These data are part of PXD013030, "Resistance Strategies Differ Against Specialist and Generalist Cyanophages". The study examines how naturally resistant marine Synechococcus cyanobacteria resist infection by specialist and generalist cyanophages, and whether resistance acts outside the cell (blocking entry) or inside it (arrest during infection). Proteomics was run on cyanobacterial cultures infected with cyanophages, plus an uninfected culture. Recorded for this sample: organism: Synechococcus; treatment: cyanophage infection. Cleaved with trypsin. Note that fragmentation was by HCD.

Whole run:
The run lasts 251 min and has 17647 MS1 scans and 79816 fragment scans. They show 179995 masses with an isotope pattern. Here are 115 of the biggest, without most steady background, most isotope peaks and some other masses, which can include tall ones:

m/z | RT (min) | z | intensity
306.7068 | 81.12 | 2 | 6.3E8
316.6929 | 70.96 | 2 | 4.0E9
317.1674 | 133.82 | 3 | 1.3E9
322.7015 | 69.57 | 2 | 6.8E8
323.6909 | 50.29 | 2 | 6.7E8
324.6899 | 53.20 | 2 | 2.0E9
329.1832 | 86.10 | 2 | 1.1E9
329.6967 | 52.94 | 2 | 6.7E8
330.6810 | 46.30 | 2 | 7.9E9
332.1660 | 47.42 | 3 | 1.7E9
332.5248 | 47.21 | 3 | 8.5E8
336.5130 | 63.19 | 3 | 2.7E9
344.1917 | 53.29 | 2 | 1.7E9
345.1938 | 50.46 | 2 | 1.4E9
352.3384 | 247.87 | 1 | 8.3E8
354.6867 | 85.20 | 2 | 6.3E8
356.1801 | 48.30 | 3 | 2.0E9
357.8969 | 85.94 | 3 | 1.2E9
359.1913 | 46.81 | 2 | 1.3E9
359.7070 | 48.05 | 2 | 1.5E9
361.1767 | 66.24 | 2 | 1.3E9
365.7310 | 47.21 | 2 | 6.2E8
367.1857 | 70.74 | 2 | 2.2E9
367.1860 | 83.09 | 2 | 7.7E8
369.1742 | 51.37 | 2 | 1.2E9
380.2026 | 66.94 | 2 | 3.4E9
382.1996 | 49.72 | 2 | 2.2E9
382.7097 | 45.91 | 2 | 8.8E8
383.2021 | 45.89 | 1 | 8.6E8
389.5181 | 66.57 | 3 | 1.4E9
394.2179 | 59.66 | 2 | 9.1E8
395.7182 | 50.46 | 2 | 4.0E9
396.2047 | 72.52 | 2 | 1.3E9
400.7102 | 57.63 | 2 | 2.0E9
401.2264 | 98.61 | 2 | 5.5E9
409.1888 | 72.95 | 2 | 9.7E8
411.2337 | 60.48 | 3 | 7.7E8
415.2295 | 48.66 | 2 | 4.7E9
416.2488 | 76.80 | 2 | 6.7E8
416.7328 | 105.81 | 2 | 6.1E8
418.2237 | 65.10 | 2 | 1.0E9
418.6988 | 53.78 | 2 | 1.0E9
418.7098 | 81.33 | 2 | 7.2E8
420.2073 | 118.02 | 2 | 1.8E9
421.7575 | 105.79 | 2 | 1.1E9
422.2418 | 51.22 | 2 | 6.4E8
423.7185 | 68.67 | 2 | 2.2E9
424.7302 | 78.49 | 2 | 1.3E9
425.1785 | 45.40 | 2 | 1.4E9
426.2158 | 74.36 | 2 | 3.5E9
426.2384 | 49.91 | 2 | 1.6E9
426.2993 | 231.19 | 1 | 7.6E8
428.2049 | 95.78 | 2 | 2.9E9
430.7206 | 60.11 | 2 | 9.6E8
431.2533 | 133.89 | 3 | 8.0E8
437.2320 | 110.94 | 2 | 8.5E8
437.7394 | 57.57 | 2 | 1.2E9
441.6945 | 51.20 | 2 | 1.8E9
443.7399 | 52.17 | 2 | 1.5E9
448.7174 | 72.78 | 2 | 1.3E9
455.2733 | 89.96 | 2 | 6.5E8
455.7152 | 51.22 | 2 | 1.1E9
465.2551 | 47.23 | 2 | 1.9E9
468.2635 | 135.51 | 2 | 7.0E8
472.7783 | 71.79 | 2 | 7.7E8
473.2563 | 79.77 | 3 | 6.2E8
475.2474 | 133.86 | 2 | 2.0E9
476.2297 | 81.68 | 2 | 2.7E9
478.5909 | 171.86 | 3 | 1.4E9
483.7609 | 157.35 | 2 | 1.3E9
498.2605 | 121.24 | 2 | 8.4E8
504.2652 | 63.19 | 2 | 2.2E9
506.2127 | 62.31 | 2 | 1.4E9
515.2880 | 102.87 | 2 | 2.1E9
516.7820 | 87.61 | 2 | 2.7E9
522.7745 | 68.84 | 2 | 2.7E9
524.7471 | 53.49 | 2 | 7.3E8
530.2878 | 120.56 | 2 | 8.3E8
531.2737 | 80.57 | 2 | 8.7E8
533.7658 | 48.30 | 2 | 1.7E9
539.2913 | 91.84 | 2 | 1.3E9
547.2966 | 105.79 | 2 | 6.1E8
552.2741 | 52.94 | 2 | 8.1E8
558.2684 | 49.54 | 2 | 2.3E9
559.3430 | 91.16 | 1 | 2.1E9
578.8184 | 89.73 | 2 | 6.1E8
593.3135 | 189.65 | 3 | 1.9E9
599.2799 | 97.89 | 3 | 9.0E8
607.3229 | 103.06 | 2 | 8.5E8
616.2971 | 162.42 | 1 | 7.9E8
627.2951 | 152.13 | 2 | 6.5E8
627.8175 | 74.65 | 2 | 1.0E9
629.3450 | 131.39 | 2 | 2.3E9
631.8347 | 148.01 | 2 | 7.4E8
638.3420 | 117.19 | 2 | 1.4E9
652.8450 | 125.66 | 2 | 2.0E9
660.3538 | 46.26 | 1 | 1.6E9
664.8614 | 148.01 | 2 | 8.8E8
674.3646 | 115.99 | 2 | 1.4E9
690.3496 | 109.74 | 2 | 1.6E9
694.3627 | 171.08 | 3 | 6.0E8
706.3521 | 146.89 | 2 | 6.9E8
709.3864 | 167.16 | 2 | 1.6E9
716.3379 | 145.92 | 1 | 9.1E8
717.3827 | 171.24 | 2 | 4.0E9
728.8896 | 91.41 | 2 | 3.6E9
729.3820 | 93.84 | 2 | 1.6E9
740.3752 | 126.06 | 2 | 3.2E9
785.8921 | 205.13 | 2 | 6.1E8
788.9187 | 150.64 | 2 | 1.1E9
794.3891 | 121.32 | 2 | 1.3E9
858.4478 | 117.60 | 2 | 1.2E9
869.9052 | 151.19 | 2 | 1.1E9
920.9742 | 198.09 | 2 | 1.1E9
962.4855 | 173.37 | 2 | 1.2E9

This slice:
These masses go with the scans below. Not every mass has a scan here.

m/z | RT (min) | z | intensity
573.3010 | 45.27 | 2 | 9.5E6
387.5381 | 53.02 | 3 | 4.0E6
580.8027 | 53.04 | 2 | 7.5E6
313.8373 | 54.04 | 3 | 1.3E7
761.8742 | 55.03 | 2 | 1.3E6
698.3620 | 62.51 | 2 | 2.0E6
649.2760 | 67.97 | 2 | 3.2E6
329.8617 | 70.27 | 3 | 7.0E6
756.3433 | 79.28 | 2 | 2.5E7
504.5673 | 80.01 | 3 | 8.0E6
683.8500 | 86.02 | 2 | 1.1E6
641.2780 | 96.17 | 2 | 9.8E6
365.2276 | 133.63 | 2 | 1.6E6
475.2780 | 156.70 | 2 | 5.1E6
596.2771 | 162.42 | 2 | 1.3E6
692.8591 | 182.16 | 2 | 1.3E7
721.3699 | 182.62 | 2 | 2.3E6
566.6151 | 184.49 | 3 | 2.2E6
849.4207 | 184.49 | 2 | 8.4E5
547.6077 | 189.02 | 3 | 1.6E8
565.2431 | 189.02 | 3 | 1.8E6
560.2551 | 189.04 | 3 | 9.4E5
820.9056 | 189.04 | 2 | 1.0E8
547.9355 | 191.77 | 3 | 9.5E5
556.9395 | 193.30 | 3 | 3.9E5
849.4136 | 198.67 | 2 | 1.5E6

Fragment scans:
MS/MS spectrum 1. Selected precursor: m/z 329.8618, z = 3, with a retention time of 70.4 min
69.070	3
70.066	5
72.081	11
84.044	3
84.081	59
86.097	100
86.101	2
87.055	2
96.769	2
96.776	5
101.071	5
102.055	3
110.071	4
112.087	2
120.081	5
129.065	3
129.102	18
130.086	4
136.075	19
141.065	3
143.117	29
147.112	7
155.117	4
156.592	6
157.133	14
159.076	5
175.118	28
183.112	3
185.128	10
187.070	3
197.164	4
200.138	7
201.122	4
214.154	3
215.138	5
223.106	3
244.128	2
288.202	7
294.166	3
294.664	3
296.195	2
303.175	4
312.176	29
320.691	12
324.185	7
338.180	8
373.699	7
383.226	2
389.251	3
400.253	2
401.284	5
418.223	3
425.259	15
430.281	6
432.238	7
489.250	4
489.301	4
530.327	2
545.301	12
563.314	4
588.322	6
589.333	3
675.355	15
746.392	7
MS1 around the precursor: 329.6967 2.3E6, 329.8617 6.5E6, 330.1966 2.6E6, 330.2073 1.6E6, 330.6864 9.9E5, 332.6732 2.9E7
Peptide call: KLASYIHR
Conf.: confident, 99%
Other contenders: none
Peak assignments:
  84.081 immonium K-NH3
  86.097 immonium L/I
  110.071 immonium H
  112.087 immonium R-NH3
  136.075 immonium Y
  141.065 int(AS-H2O)
  156.592 y2++
  157.133 int(LA-CO)
  159.076 int(AS)
  175.118 y1
  185.128 int(LA)
  294.166 y2-H2O
  294.664 y4++
  296.195 b3-NH3
  312.176 y2
  324.185 precursor-NH3+++
  338.180 y5++
  373.699 y6++
  383.226 b4-NH3
  400.253 b4
  425.259 y3
  545.301 b5-H2O
  563.314 b5
  588.322 y4
  675.355 y5
  746.392 y6

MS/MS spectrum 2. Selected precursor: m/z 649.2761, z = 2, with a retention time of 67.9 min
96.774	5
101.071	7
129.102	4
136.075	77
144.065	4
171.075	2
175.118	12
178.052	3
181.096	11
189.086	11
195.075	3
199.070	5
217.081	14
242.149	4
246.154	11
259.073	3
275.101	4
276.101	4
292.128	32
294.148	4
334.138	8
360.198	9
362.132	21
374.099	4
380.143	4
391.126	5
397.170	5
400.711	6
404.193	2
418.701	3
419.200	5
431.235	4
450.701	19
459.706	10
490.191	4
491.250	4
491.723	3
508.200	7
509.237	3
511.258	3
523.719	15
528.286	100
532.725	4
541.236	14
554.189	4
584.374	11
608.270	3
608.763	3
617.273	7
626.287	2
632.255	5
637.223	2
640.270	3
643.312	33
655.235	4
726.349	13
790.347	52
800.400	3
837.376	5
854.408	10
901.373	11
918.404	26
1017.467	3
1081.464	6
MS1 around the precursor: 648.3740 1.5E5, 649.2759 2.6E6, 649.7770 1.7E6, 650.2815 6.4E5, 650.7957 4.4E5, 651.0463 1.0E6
Peptide call: DTYQM[Oxidation]DPANAR
Conf.: confident, 99%
Other contenders: none
Peak assignments:
  101.071 immonium Q
  136.075 immonium Y
  175.118 y1
  189.086 a2
  199.070 b2-H2O
  217.081 b2
  246.154 y2
  276.101 int(QM[Oxidation])
  292.128 int(YQ)
  360.198 y3
  362.132 b3-H2O
  380.143 b3
  391.126 int(QM[Oxidation]D)
  431.235 y4
  450.701 y8-H2O++
  459.706 y8++
  490.191 b4-H2O
  508.200 b4
  509.237 y9-CH4SO++
  511.258 y5-NH3
  528.286 y5
  532.725 y9-NH3++
  541.236 y9++
  554.189 int(YQM[Oxidation]D)
  617.273 precursor-CH4SO++
  626.287 y6-NH3
  637.223 b5-H2O
  640.270 precursor-H2O++
  643.312 y6
  655.235 b5
  726.349 y7-CH4SO
  790.347 y7
  854.408 y8-CH4SO
  901.373 y8-NH3
  918.404 y8
  1017.467 y9-CH4SO
  1081.464 y9

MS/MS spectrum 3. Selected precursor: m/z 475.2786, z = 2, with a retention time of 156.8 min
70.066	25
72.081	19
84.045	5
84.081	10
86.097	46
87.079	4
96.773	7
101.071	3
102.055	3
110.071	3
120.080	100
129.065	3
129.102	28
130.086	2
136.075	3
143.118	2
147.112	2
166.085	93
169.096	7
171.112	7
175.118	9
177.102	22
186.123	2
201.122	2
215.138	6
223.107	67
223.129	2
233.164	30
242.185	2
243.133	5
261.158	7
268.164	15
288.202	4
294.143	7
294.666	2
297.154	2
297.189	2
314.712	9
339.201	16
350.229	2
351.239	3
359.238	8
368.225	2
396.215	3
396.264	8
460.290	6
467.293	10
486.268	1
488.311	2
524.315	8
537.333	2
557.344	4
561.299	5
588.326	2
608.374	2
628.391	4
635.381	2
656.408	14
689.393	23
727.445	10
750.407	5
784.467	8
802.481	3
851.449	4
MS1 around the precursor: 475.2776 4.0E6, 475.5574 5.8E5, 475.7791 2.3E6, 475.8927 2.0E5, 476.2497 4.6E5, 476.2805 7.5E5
Peptide call: FLKPAVAGF
Conf.: confident, 99%
Other contenders: none
Peak assignments:
  70.066 immonium P
  72.081 immonium V
  84.081 immonium K-NH3
  86.097 immonium L/I
  101.071 int(AG-CO)
  120.080 immonium F
  129.065 int(AG)
  143.118 int(AV-CO)
  166.085 y1
  169.096 int(PA)
  171.112 int(AV)
  223.107 y2
  233.164 a2
  242.185 int(LK)
  261.158 b2
  268.164 int(PAV)
  294.143 y3
  297.189 int(KPA)
  339.201 int(PAVA)
  557.344 b5
  561.299 y6
  656.408 b6
  689.393 y7
  727.445 b7
  784.467 b8
  802.481 y8

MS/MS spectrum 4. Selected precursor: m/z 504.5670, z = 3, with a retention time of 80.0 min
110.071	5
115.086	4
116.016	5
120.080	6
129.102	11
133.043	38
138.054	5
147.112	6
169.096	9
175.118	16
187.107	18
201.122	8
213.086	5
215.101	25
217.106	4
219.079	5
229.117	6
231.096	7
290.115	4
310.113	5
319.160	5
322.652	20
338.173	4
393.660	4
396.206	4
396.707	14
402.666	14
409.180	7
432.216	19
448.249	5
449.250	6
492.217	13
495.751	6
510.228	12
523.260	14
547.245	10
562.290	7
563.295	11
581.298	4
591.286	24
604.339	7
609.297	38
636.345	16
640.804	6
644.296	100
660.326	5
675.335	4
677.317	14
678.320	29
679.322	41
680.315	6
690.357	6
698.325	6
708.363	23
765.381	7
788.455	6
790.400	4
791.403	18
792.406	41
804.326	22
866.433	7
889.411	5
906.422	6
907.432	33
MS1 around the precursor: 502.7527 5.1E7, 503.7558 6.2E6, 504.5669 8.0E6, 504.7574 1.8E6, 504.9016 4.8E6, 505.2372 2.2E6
Peptide call: GHDVTVVC[Carbamidomethyl]PDQER
Conf.: confident, 99%
Other contenders: none
Peak assignments:
  110.071 immonium H
  133.043 immonium C(cam)
  175.118 y1
  187.107 int(DV-CO)
  201.122 int(VT)
  213.086 int(PD)
  215.101 int(DV)
  310.113 b3
  322.652 y5++
  393.660 y6-H2O++
  402.666 y6++
  409.180 b4
  432.216 y3
  492.217 b5-H2O
  510.228 b5
  547.245 y4
  581.298 a6
  591.286 b6-H2O
  609.297 b6
  644.296 y5
  690.357 b7-H2O
  708.363 b7
  804.326 y6

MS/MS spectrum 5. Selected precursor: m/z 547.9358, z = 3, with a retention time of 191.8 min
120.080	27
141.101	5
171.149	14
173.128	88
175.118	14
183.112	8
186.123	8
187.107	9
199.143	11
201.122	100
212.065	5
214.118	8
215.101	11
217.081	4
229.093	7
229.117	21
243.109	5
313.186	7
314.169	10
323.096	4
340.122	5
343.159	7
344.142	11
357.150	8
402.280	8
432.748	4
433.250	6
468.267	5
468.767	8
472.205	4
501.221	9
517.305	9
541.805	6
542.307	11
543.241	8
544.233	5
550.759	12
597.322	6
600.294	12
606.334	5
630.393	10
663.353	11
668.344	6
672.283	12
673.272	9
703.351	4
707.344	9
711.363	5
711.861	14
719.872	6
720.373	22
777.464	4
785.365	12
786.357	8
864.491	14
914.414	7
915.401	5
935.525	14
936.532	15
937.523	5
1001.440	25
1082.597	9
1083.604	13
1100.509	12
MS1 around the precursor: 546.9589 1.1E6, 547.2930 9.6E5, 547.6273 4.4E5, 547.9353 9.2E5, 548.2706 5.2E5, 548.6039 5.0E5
Peptide call: DLN[Deamidated]VVVSELEAC[Carbamidomethyl]HR
Conf.: fairly confident, 95%
Other contenders: none
Peak assignments:
  175.118 y1
  201.122 a2
  229.117 b2
  314.169 int(N[Deamidated]VV)
  344.142 b3
  472.205 y3
  501.221 y8++
  543.241 y4
  550.759 y9++
  600.294 y10++
  672.283 y5
  707.344 y12++
  711.363 b7-NH3
  785.365 y6
  914.414 y7
  1001.440 y8
  1100.509 y9

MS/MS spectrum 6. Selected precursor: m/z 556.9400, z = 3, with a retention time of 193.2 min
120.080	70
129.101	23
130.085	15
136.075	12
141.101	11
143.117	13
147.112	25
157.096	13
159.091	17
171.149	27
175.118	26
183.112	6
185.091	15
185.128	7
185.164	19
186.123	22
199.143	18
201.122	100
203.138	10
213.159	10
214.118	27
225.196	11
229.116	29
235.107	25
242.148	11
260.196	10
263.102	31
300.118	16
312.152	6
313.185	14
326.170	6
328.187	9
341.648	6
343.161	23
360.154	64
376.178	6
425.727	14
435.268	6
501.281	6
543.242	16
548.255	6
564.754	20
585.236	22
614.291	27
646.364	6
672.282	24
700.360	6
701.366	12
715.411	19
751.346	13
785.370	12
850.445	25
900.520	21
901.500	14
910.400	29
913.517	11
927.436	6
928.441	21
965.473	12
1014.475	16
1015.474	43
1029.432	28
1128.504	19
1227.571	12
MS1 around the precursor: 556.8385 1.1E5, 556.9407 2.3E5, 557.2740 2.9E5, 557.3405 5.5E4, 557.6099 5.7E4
Relative to scan 5, this peptide measures about 27.01 Da heavier. Recurring here: scan 5's b2, y1, y4, y5 and y6.
Peptide call: DLNVVVS[Formyl]ELEAC[Carbamidomethyl]HR
Conf.: fairly confident, 85%
Other contenders: none
Peak assignments:
  175.118 y1
  201.122 a2
  229.116 b2
  313.185 int(NVV)
  343.161 b3
  543.242 y4
  564.754 y9++
  614.291 y10++
  672.282 y5
  785.370 y6
  1029.432 y8
  1128.504 y9
  1227.571 y10

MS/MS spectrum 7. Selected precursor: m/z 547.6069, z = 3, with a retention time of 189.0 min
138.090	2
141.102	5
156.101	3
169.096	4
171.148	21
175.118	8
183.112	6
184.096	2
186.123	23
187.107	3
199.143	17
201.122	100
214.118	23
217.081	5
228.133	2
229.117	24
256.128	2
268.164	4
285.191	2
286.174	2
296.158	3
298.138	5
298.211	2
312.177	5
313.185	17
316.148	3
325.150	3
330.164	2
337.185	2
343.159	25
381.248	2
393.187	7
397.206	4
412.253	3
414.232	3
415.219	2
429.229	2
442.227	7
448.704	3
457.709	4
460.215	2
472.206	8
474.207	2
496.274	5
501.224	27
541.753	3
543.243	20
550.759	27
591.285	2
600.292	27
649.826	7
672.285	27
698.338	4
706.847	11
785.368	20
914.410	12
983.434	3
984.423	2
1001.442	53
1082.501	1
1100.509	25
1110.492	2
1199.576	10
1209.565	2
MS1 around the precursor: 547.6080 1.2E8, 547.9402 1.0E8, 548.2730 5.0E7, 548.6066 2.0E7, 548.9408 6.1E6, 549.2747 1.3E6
Compared with scan 5, this peptide measures about 0.99 Da lighter. Recurring here: scan 5's y5, y6, y7, y8, y8++, y9, y9++ and y10++. Moved by the same mass, divided by the ion's charge: scan 5's b3 to 343.159, y12++ to 706.847.
Peptide call: DLNVVVSELEAC[Carbamidomethyl]HR
Conf.: confident, 99%
Other contenders: none
Peak assignments:
  169.096 int(VS-H2O)
  171.148 int(VV-CO)
  175.118 y1
  186.123 int(NV-CO)
  187.107 int(VS)
  199.143 int(VV)
  201.122 a2
  214.118 int(NV)
  217.081 int(SE)
  228.133 int(LN)
  229.117 b2
  268.164 int(VVS-H2O)
  286.174 int(VVS)
  298.138 int(VSE-H2O)
  298.211 int(VVV)
  312.177 y2
  313.185 int(NVV)
  316.148 int(VSE)
  325.150 b3-H2O
  330.164 int(SEL)
  343.159 b3
  393.187 y6++
  412.253 int(NVVV)
  414.232 a4
  415.219 int(VVSE)
  429.229 int(VSEL)
  442.227 b4
  448.704 y7-H2O++
  457.709 y7++
  472.206 y3
  501.224 y8++
  541.753 y9-H2O++
  543.243 y4
  550.759 y9++
  591.285 y10-H2O++
  600.292 y10++
  649.826 y11++
  672.285 y5
  698.338 y12-NH3++
  706.847 y12++
  785.368 y6
  914.410 y7
  983.434 y8-H2O
  984.423 y8-NH3
  1001.442 y8
  1082.501 y9-H2O
  1100.509 y9
  1199.576 y10

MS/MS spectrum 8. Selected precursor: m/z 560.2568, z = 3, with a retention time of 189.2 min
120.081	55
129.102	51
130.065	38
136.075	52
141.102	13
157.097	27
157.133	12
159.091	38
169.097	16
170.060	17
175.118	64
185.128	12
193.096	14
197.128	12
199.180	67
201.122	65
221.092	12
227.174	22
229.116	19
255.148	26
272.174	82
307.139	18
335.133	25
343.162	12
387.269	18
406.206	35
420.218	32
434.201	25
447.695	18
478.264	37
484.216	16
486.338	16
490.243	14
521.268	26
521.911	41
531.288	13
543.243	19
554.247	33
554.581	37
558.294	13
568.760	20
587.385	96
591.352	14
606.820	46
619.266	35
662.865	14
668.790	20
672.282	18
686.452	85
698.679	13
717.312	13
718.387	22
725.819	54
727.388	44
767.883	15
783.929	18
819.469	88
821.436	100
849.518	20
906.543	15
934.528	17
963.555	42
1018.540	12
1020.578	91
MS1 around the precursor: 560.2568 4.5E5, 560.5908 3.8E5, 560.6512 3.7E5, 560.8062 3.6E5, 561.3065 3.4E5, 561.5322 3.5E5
Relative to scan 7, this peptide measures about 37.95 Da heavier. The peaks in common include scan 7's b2, b3, y1, y4 and y5. Shifted by that mass, divided by the ion's charge: scan 7's y10++ to 619.266, y11++ to 668.790, y12++ to 725.819.
Peptide call: DLNVVVSELEAC[Carbamidomethyl]HR plus a calcium ion in place of two protons (+37.947 Da), site not determined
Conf.: fairly confident, 90%
Other contenders: none
Peak assignments:
  175.118 y1
  201.122 a2
  229.116 b2
  343.162 b3
  484.216 y12+++
  521.911 y13+++
  543.243 y4
  554.247 precursor-H2O+++
  554.581 precursor-NH3+++
  619.266 y10++
  668.790 y11++
  672.282 y5
  717.312 y12-NH3++
  725.819 y12++
  727.388 b7

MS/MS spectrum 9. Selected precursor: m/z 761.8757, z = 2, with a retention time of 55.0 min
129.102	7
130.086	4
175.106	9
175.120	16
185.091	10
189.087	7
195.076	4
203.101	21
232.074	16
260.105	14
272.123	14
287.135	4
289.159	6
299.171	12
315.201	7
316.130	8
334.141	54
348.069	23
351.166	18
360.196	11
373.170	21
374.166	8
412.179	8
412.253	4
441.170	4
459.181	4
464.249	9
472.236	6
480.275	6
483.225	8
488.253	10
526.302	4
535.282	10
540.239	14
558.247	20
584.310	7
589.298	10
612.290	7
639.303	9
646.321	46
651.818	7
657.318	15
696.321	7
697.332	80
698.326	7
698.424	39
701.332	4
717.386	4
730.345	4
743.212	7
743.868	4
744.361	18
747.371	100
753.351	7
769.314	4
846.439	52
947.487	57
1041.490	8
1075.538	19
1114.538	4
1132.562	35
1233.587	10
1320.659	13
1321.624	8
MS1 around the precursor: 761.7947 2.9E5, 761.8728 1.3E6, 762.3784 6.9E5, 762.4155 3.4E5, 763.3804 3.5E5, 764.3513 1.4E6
Peptide call: TTSTGQTVTGTQANR
Conf.: confident, 99%
Other contenders: none
Peak assignments:
  175.106 a2
  175.120 y1
  185.091 b2-H2O
  189.087 int(TS)
  203.101 b2
  272.123 b3-H2O
  287.135 int(TGQ)
  289.159 y2
  360.196 y3
  373.170 b4-H2O
  374.166 int(STGQ)
  488.253 y4
  558.247 b6-H2O
  589.298 y5
  646.321 y6
  651.818 y13-H2O++
  730.345 y7-NH3
  747.371 y7
  753.351 precursor-NH3++
  846.439 y8
  947.487 y9
  1075.538 y10
  1114.538 y11-H2O
  1132.562 y11
  1320.659 y13

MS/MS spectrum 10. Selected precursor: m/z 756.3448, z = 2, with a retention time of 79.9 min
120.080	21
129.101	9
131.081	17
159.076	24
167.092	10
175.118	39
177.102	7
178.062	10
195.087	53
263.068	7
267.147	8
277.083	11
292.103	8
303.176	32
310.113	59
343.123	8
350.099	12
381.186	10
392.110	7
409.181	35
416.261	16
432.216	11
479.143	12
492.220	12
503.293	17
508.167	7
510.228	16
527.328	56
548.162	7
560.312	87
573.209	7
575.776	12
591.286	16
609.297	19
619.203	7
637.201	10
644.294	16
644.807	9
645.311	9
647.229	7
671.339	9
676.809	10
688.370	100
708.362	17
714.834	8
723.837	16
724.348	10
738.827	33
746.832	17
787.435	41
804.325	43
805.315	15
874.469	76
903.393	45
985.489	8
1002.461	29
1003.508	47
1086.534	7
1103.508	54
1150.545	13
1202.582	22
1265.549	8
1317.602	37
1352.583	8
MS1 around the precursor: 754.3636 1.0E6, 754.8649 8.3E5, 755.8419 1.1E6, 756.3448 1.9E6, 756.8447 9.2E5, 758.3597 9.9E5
Same neutral mass as scan 4, at another charge and at about the same time. Recurring here: scan 4's b4, b5, b6, b7, y1, y3, y5 and y6.
Peptide call: GHDVTVVC[Carbamidomethyl]PDQER
Conf.: confident, 99%
Other contenders: none
Peak assignments:
  167.092 a2
  175.118 y1
  195.087 b2
  292.103 b3-H2O
  310.113 b3
  381.186 a4
  409.181 b4
  432.216 y3
  492.220 b5-H2O
  510.228 b5
  591.286 b6-H2O
  609.297 b6
  644.294 y5
  708.362 b7
  804.325 y6
  903.393 y7
  1002.461 y8
  1103.508 y9
  1202.582 y10
  1317.602 y11

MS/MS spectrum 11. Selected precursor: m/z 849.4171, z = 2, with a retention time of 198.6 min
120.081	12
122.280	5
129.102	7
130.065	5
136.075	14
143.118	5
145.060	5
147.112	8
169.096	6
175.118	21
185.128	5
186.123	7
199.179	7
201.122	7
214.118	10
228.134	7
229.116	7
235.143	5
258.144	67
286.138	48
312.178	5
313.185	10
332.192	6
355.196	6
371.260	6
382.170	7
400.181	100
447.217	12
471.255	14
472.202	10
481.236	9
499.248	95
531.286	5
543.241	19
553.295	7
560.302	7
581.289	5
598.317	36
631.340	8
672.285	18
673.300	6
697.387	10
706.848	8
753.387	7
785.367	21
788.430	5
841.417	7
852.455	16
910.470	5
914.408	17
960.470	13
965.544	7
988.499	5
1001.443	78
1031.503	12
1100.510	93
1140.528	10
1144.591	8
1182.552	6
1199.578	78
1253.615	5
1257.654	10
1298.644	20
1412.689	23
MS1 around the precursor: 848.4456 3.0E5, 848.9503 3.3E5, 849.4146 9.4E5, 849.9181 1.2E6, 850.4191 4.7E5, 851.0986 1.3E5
Peptide call: [Carbamidomethyl]-DLNVVVSELEAC[Carbamidomethyl]HR
Conf.: tentative, 50%
Other contenders: D[Carbamidomethyl]LNVVVSELEAC[Carbamidomethyl]HR, doubtful, 20%
Localization is not certain.
Peak assignments (top candidate):
  145.060 a1
  175.118 y1
  186.123 int(NV-CO)
  214.118 int(NV)
  228.134 int(LN)
  258.144 a2
  286.138 b2
  312.178 y2
  313.185 int(NVV)
  382.170 b3-H2O
  400.181 b3
  471.255 a4
  472.202 y3
  481.236 b4-H2O
  499.248 b4
  543.241 y4
  581.289 b5-NH3
  598.317 b5
  672.285 y5
  697.387 b6
  706.848 y12++
  785.367 y6
  914.408 y7
  1001.443 y8
  1100.510 y9
  1182.552 y10-NH3
  1199.578 y10
  1298.644 y11
  1412.689 y12

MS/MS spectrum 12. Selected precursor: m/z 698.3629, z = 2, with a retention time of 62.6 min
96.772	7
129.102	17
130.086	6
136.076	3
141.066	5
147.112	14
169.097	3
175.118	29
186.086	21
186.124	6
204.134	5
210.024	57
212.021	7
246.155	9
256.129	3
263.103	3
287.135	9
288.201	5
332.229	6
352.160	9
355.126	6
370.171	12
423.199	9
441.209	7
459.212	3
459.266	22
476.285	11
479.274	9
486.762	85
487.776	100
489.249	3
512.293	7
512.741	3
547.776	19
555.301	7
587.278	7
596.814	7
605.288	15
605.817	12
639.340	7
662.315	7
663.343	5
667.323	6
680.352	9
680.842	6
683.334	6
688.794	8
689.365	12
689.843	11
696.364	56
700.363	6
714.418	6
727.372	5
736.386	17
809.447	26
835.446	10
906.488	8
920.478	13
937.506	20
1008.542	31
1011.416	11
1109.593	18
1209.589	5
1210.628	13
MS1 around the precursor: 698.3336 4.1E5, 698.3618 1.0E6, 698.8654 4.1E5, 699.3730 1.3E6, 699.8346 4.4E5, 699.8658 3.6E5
Peptide call: ANTTAQIGYGSK[Carbamidomethyl]K
Conf.: leaning, 75%
Other contenders: none
Peak assignments:
  129.102 y1-H2O
  130.086 y1-NH3
  136.076 immonium Y
  147.112 y1
  186.086 b2
  287.135 b3
  332.229 y2
  370.171 b4-H2O
  441.209 b5-H2O
  459.212 b5
  476.285 y4
  555.301 y10++
  587.278 b6
  596.814 y11-H2O++
  605.817 y11++
  639.340 y5
  683.334 b7-NH3
  689.365 precursor-H2O++
  689.843 precursor-NH3++
  696.364 y6
  700.363 b7
  809.447 y7
  920.478 y8-NH3
  937.506 y8
  1008.542 y9
  1109.593 y10
  1210.628 y11

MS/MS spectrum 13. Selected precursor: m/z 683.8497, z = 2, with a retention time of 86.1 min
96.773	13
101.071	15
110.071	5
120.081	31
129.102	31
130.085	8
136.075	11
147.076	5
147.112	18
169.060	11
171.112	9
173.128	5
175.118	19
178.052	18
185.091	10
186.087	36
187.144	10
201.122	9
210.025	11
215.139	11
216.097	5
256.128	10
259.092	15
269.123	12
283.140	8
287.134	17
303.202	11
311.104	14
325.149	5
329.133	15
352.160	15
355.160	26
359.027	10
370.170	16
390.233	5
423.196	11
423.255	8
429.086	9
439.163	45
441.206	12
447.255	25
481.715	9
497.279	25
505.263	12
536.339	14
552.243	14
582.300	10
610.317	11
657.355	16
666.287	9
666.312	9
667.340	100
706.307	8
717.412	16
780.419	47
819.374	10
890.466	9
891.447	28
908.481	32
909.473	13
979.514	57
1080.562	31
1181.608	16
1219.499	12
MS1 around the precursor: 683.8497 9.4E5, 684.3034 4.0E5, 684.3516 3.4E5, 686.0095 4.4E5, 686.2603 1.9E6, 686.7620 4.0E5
Peptide call: ANTTAQIGYGSK[Formyl]K
Conf.: fairly confident, 90%
Other contenders: none
Peak assignments:
  101.071 immonium Q
  129.102 y1-H2O
  130.085 y1-NH3
  136.075 immonium Y
  147.112 y1
  169.060 b2-NH3
  171.112 int(IG)
  186.087 b2
  216.097 int(NT)
  269.123 b3-H2O
  287.134 b3
  303.202 y2
  370.170 b4-H2O
  390.233 y3
  441.206 b5-H2O
  447.255 y4
  582.300 y11-H2O++
  610.317 y5
  667.340 y6
  780.419 y7
  890.466 y8-H2O
  891.447 y8-NH3
  908.481 y8
  979.514 y9
  1080.562 y10
  1181.608 y11

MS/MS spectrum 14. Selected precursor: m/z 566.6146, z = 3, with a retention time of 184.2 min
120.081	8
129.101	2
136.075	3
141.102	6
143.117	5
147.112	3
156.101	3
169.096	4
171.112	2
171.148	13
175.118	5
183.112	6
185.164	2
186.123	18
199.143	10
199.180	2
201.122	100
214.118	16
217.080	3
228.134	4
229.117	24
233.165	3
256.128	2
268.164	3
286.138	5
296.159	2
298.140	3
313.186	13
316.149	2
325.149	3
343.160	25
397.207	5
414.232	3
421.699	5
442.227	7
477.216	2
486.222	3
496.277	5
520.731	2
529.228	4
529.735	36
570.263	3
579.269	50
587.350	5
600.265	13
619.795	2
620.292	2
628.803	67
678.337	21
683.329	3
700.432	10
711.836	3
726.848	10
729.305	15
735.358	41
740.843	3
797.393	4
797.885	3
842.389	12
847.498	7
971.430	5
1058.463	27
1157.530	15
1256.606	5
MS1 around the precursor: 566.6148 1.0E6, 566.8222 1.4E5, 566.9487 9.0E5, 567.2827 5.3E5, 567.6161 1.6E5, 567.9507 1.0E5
Compared with scan 7, the neutral mass is about 57.02 Da heavier. Shared peaks include that scan's b2, b3, b4 and y1. Shifted by that mass, divided by the ion's charge: scan 7's y3 to 529.228, y4 to 600.265, y5 to 729.305, y6 to 842.389, y6++ to 421.699.
Peptide call: DLNVVVSELEAC[Carbamidomethyl]H[Carbamidomethyl]R
Conf.: fairly confident, 90%
Other contenders: none
Peak assignments:
  171.148 int(VV-CO)
  175.118 y1
  186.123 int(NV-CO)
  199.143 int(VV)
  201.122 a2
  214.118 int(NV)
  217.080 int(SE)
  228.134 int(LN)
  229.117 b2
  298.140 int(VSE-H2O)
  313.186 int(NVV)
  316.149 int(VSE)
  325.149 b3-H2O
  343.160 b3
  414.232 a4
  421.699 y6++
  442.227 b4
  477.216 y7-H2O++
  486.222 y7++
  520.731 y8-H2O++
  529.228 y3
  529.735 y8++
  570.263 y9-H2O++
  579.269 y9++
  600.265 y4
  619.795 y10-H2O++
  620.292 y10-NH3++
  628.803 y10++
  678.337 y11++
  726.848 y12-NH3++
  729.305 y5
  735.358 y12++
  842.389 y6
  971.430 y7
  1058.463 y8
  1157.530 y9
  1256.606 y10

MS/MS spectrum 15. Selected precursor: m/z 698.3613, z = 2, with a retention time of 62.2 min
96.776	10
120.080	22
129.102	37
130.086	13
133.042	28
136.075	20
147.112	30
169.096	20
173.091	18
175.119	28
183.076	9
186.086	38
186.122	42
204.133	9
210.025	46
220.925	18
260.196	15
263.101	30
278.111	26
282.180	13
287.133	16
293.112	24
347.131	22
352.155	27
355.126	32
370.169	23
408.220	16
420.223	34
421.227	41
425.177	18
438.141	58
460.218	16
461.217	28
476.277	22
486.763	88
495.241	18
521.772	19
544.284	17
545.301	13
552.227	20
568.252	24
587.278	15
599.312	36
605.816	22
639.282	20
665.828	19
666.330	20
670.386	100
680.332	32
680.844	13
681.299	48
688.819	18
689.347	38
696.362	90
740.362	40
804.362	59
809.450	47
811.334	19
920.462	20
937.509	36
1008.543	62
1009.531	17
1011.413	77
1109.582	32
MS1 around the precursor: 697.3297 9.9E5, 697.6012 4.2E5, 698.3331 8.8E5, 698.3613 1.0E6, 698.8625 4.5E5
Compared with scan 13, the neutral mass is about 29.02 Da heavier. Recurring here: scan 13's b2, b3 and y1. Moved by the same mass: scan 13's y4 to 476.277, y6 to 696.362, y7 to 809.450, y8 to 937.509, y9 to 1008.543.
Peptide call: ANTTAQIGYGSK[Carbamidomethyl]K
Conf.: leaning, 70%
Other contenders: none
Peak assignments:
  129.102 y1-H2O
  130.086 y1-NH3
  136.075 immonium Y
  147.112 y1
  186.086 b2
  278.111 int(GYG)
  287.133 b3
  370.169 b4-H2O
  476.277 y4
  587.278 b6
  605.816 y11++
  689.347 precursor-H2O++
  696.362 y6
  740.362 b8-NH3
  809.450 y7
  920.462 b9
  937.509 y8
  1008.543 y9
  1109.582 y10

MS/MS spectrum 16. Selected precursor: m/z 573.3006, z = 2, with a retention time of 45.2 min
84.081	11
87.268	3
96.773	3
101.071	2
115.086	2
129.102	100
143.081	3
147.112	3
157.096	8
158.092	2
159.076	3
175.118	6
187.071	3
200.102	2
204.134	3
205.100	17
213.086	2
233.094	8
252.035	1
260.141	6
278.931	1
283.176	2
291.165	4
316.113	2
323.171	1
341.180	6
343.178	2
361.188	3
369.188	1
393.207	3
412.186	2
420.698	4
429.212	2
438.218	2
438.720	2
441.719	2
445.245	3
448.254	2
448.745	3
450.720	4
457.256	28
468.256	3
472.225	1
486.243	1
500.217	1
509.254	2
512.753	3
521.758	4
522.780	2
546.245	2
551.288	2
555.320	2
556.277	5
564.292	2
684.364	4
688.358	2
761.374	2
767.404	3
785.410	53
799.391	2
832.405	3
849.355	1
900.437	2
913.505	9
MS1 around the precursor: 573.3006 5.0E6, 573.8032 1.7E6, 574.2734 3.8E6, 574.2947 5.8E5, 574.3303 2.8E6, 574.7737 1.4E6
Peptide call: TMKPDPK[Carbamidomethyl]GSK
Conf.: leaning, 70%
Other contenders: none
Peak assignments:
  84.081 immonium K-NH3
  129.102 y1-H2O
  147.112 y1
  205.100 a2
  233.094 b2
  291.165 y3
  341.180 int(KPD)
  343.178 b3-H2O
  361.188 b3
  393.207 y7++
  448.254 y8-H2O++
  448.745 y8-NH3++
  457.256 y8++
  522.780 y9++
  555.320 y5-H2O
  564.292 precursor-H2O++
  688.358 y6
  767.404 y7-H2O
  785.410 y7
  913.505 y8

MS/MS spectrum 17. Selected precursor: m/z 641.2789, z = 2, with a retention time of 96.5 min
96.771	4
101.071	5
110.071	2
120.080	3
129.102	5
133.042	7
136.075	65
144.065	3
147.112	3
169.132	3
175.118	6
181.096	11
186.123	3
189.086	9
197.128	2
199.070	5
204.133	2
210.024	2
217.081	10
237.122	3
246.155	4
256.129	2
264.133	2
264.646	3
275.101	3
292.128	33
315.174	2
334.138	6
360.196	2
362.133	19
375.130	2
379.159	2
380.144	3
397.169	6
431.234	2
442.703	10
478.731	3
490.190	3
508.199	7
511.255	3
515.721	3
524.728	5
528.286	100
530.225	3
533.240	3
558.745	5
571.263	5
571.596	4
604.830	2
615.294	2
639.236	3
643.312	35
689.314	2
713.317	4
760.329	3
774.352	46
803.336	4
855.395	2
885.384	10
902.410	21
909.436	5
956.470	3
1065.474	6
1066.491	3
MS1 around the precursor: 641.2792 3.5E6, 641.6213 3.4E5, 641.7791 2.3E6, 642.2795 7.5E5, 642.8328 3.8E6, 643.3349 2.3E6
Relative to scan 2, the neutral mass is about 15.99 Da lighter. Shared peaks include scan 2's b3, b4, y1, y2, y3, y4, y5 and y6. Moved by the same mass, divided by the ion's charge: that scan's b5 to 639.236, y7 to 774.352, y8 to 902.410, y9 to 1065.474, y9++ to 533.240.
Peptide call: DTYQMDPANAR
Conf.: confident, 99%
Other contenders: none
Peak assignments:
  101.071 immonium Q
  136.075 immonium Y
  175.118 y1
  189.086 a2
  199.070 b2-H2O
  217.081 b2
  246.155 y2
  264.133 int(YQ-CO)
  264.646 y5++
  292.128 int(YQ)
  360.196 y3
  362.133 b3-H2O
  375.130 int(QMD)
  380.144 b3
  431.234 y4
  442.703 y8-H2O++
  490.190 b4-H2O
  508.199 b4
  511.255 y5-NH3
  524.728 y9-NH3++
  528.286 y5
  533.240 y9++
  639.236 b5
  643.312 y6
  774.352 y7
  885.384 y8-NH3
  902.410 y8
  1065.474 y9

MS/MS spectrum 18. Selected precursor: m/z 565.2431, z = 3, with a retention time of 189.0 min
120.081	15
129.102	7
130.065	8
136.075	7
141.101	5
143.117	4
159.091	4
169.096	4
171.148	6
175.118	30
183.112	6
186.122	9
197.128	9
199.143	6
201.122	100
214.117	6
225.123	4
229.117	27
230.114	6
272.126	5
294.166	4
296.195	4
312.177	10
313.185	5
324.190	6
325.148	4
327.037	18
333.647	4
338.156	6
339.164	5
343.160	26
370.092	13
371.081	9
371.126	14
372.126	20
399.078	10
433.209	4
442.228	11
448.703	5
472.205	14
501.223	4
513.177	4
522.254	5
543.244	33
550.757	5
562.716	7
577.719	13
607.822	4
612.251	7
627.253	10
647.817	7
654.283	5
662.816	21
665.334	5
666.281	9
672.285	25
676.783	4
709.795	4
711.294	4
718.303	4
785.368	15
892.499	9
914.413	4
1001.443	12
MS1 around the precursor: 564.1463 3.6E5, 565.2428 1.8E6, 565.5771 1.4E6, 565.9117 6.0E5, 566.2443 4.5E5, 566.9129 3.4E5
Peptide call: no peptide assigned

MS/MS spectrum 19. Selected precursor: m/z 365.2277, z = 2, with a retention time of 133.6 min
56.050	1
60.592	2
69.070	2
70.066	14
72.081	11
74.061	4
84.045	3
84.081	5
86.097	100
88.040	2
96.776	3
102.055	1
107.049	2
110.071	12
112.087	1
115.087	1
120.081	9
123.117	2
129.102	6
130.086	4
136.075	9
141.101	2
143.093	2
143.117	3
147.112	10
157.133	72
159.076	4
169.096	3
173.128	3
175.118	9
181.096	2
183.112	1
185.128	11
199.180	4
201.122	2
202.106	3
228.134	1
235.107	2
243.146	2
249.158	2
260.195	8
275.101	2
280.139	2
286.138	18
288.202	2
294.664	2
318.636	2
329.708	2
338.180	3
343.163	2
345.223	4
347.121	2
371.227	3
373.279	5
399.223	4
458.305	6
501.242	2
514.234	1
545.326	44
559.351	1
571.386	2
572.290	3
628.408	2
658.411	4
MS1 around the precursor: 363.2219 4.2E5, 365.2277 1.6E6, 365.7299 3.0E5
Peptide call: AIGDLLK
Conf.: fairly confident, 95%
Other contenders: none
Peak assignments:
  84.081 immonium K-NH3
  86.097 immonium L/I
  88.040 immonium D
  129.102 y1-H2O
  130.086 y1-NH3
  147.112 y1
  157.133 a2
  185.128 b2
  260.195 y2
  286.138 int(IGD)
  329.708 y6++
  373.279 y3
  399.223 int(IGDL)
  545.326 y5
  658.411 y6

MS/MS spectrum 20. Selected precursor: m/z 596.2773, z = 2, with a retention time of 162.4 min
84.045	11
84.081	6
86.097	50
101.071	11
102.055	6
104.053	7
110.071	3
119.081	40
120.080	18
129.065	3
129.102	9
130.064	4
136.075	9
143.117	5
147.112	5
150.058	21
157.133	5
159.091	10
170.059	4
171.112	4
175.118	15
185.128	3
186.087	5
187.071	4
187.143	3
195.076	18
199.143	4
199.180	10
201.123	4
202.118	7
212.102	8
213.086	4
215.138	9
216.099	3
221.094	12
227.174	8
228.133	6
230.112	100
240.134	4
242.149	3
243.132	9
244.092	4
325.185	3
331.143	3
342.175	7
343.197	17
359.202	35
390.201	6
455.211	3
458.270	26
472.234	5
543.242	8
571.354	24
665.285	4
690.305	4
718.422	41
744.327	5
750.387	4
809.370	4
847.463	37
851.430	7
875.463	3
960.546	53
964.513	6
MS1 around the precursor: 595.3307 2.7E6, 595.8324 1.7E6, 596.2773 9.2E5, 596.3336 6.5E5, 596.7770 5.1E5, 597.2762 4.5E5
Peptide call: ADGFNPAAVQAM
Conf.: tentative, 55%
Other contenders: none
Peak assignments:
  84.045 immonium Q-NH3
  101.071 immonium Q
  104.053 immonium M
  120.080 immonium F
  150.058 y1
  187.071 b2
  216.099 a3
  221.094 y2
  244.092 b3
  331.143 y3-H2O
  744.327 b8

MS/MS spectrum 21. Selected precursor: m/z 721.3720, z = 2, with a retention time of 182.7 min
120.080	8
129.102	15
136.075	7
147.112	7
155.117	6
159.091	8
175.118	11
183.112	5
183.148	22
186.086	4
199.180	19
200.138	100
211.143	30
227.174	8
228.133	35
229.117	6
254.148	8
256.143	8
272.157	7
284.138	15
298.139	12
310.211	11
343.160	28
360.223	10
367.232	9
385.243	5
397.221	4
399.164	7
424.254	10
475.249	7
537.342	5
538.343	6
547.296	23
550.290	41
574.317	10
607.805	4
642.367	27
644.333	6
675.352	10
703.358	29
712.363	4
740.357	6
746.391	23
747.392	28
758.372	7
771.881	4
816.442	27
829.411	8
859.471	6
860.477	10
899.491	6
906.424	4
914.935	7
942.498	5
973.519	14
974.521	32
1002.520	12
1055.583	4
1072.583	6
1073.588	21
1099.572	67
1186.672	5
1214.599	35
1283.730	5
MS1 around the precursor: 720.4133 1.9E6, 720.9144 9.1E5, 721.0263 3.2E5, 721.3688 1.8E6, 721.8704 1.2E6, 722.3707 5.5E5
Peptide call: [Carbamidomethyl]-GLDPWIEVDGGVK
Conf.: tentative, 60%
Other contenders: none
Peak assignments:
  129.102 y1-H2O
  147.112 y1
  159.091 immonium W
  200.138 a2
  228.133 b2
  229.117 int(LD)
  256.143 int(PW-CO)
  284.138 int(PW)
  343.160 b3
  360.223 y4
  397.221 int(PWI)
  399.164 int(DPW)
  475.249 y5
  550.290 y10++
  574.317 y6
  607.805 y11++
  703.358 y7
  712.363 precursor-H2O++
  740.357 int(PWIEVD)
  816.442 y8
  1002.520 y9
  1099.572 y10
  1214.599 y11

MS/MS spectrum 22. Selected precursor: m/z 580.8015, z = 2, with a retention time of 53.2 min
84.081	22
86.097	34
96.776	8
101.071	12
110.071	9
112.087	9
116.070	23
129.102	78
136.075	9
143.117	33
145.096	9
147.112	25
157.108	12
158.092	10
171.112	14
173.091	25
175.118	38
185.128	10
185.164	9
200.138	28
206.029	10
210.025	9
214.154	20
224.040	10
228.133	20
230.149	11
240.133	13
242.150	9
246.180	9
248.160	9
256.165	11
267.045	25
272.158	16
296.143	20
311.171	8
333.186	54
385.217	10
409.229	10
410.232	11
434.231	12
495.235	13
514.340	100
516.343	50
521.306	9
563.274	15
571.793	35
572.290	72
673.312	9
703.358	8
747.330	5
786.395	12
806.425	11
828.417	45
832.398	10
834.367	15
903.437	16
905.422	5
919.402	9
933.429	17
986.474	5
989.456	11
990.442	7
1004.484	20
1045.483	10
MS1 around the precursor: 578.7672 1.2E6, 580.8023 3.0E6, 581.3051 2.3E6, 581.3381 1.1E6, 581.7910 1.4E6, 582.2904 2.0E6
Peptide call: RVEVAASDSAR
Conf.: confident, 99%
Other contenders: none
Peak assignments:
  112.087 immonium R-NH3
  157.108 y1-H2O
  158.092 y1-NH3
  175.118 y1
  242.150 int(VAA)
  333.186 y3
  385.217 b3
  571.793 precursor-H2O++
  572.290 precursor-NH3++
  828.417 b8
  905.422 y9
  986.474 b10
  1004.484 y10

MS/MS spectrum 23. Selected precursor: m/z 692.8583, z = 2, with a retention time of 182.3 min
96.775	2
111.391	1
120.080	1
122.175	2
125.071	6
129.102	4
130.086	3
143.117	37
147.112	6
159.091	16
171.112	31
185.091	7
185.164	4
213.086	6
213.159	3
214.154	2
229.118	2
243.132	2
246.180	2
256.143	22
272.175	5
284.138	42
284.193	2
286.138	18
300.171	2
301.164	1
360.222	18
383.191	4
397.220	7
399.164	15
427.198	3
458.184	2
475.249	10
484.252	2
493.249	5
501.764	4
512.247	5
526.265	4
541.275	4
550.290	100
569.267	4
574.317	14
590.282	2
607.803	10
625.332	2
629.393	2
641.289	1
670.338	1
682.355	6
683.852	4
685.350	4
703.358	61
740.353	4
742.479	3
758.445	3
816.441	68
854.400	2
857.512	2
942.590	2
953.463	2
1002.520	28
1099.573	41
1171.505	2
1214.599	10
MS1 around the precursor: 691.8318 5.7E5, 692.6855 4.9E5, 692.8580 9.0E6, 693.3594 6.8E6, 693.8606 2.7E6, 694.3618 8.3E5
Peptide call: GLDPWIEVDGGVK
Conf.: confident, 99%
Other contenders: none
Peak assignments:
  129.102 y1-H2O
  130.086 y1-NH3
  143.117 a2
  147.112 y1
  159.091 immonium W
  171.112 b2
  185.091 int(DP-CO)
  213.086 int(DP)
  229.118 int(LD)
  243.132 int(IE)
  246.180 y2
  256.143 int(PW-CO)
  272.175 int(WI-CO)
  284.138 int(PW)
  286.138 b3
  300.171 int(WI)
  360.222 y4
  383.191 b4
  397.220 int(PWI)
  399.164 int(DPW)
  475.249 y5
  493.249 y9-NH3++
  501.764 y9++
  512.247 int(LDPW)
  526.265 int(PWIE)
  541.275 a5
  550.290 y10++
  569.267 b5
  574.317 y6
  607.803 y11++
  625.332 int(PWIEV)
  682.355 b6
  683.852 precursor-H2O++
  685.350 y7-H2O
  703.358 y7
  740.353 int(PWIEVD)
  816.441 y8
  1002.520 y9
  1099.573 y10
  1214.599 y11

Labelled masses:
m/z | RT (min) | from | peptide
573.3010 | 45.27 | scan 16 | TMKPDPK[Carbamidomethyl]GSK (uncertain)
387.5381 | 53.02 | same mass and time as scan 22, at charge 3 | RVEVAASDSAR
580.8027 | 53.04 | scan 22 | RVEVAASDSAR
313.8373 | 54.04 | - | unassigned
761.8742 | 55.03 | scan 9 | TTSTGQTVTGTQANR
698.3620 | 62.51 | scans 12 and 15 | ANTTAQIGYGSK[Carbamidomethyl]K (uncertain)
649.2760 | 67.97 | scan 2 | DTYQM[Oxidation]DPANAR
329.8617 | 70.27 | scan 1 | KLASYIHR
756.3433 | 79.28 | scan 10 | GHDVTVVC[Carbamidomethyl]PDQER
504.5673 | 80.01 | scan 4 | GHDVTVVC[Carbamidomethyl]PDQER
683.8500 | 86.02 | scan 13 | ANTTAQIGYGSK[Formyl]K
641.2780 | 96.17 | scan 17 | DTYQMDPANAR
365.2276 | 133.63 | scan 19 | AIGDLLK
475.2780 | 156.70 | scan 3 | FLKPAVAGF
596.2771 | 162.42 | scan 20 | ADGFNPAAVQAM (uncertain)
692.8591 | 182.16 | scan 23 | GLDPWIEVDGGVK
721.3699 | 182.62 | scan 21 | [Carbamidomethyl]-GLDPWIEVDGGVK (uncertain)
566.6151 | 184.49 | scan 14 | DLNVVVSELEAC[Carbamidomethyl]H[Carbamidomethyl]R
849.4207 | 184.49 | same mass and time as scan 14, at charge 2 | DLNVVVSELEAC[Carbamidomethyl]H[Carbamidomethyl]R
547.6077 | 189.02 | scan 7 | DLNVVVSELEAC[Carbamidomethyl]HR
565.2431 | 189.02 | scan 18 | unassigned
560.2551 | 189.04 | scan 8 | DLNVVVSELEAC[Carbamidomethyl]HR and a calcium ion in place of two protons (+37.947 Da), position not fixed by the fragments
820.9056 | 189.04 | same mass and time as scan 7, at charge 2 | DLNVVVSELEAC[Carbamidomethyl]HR
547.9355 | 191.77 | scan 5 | DLN[Deamidated]VVVSELEAC[Carbamidomethyl]HR
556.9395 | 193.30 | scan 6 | DLNVVVS[Formyl]ELEAC[Carbamidomethyl]HR
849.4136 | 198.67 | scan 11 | [Carbamidomethyl]-DLNVVVSELEAC[Carbamidomethyl]HR (only a guess)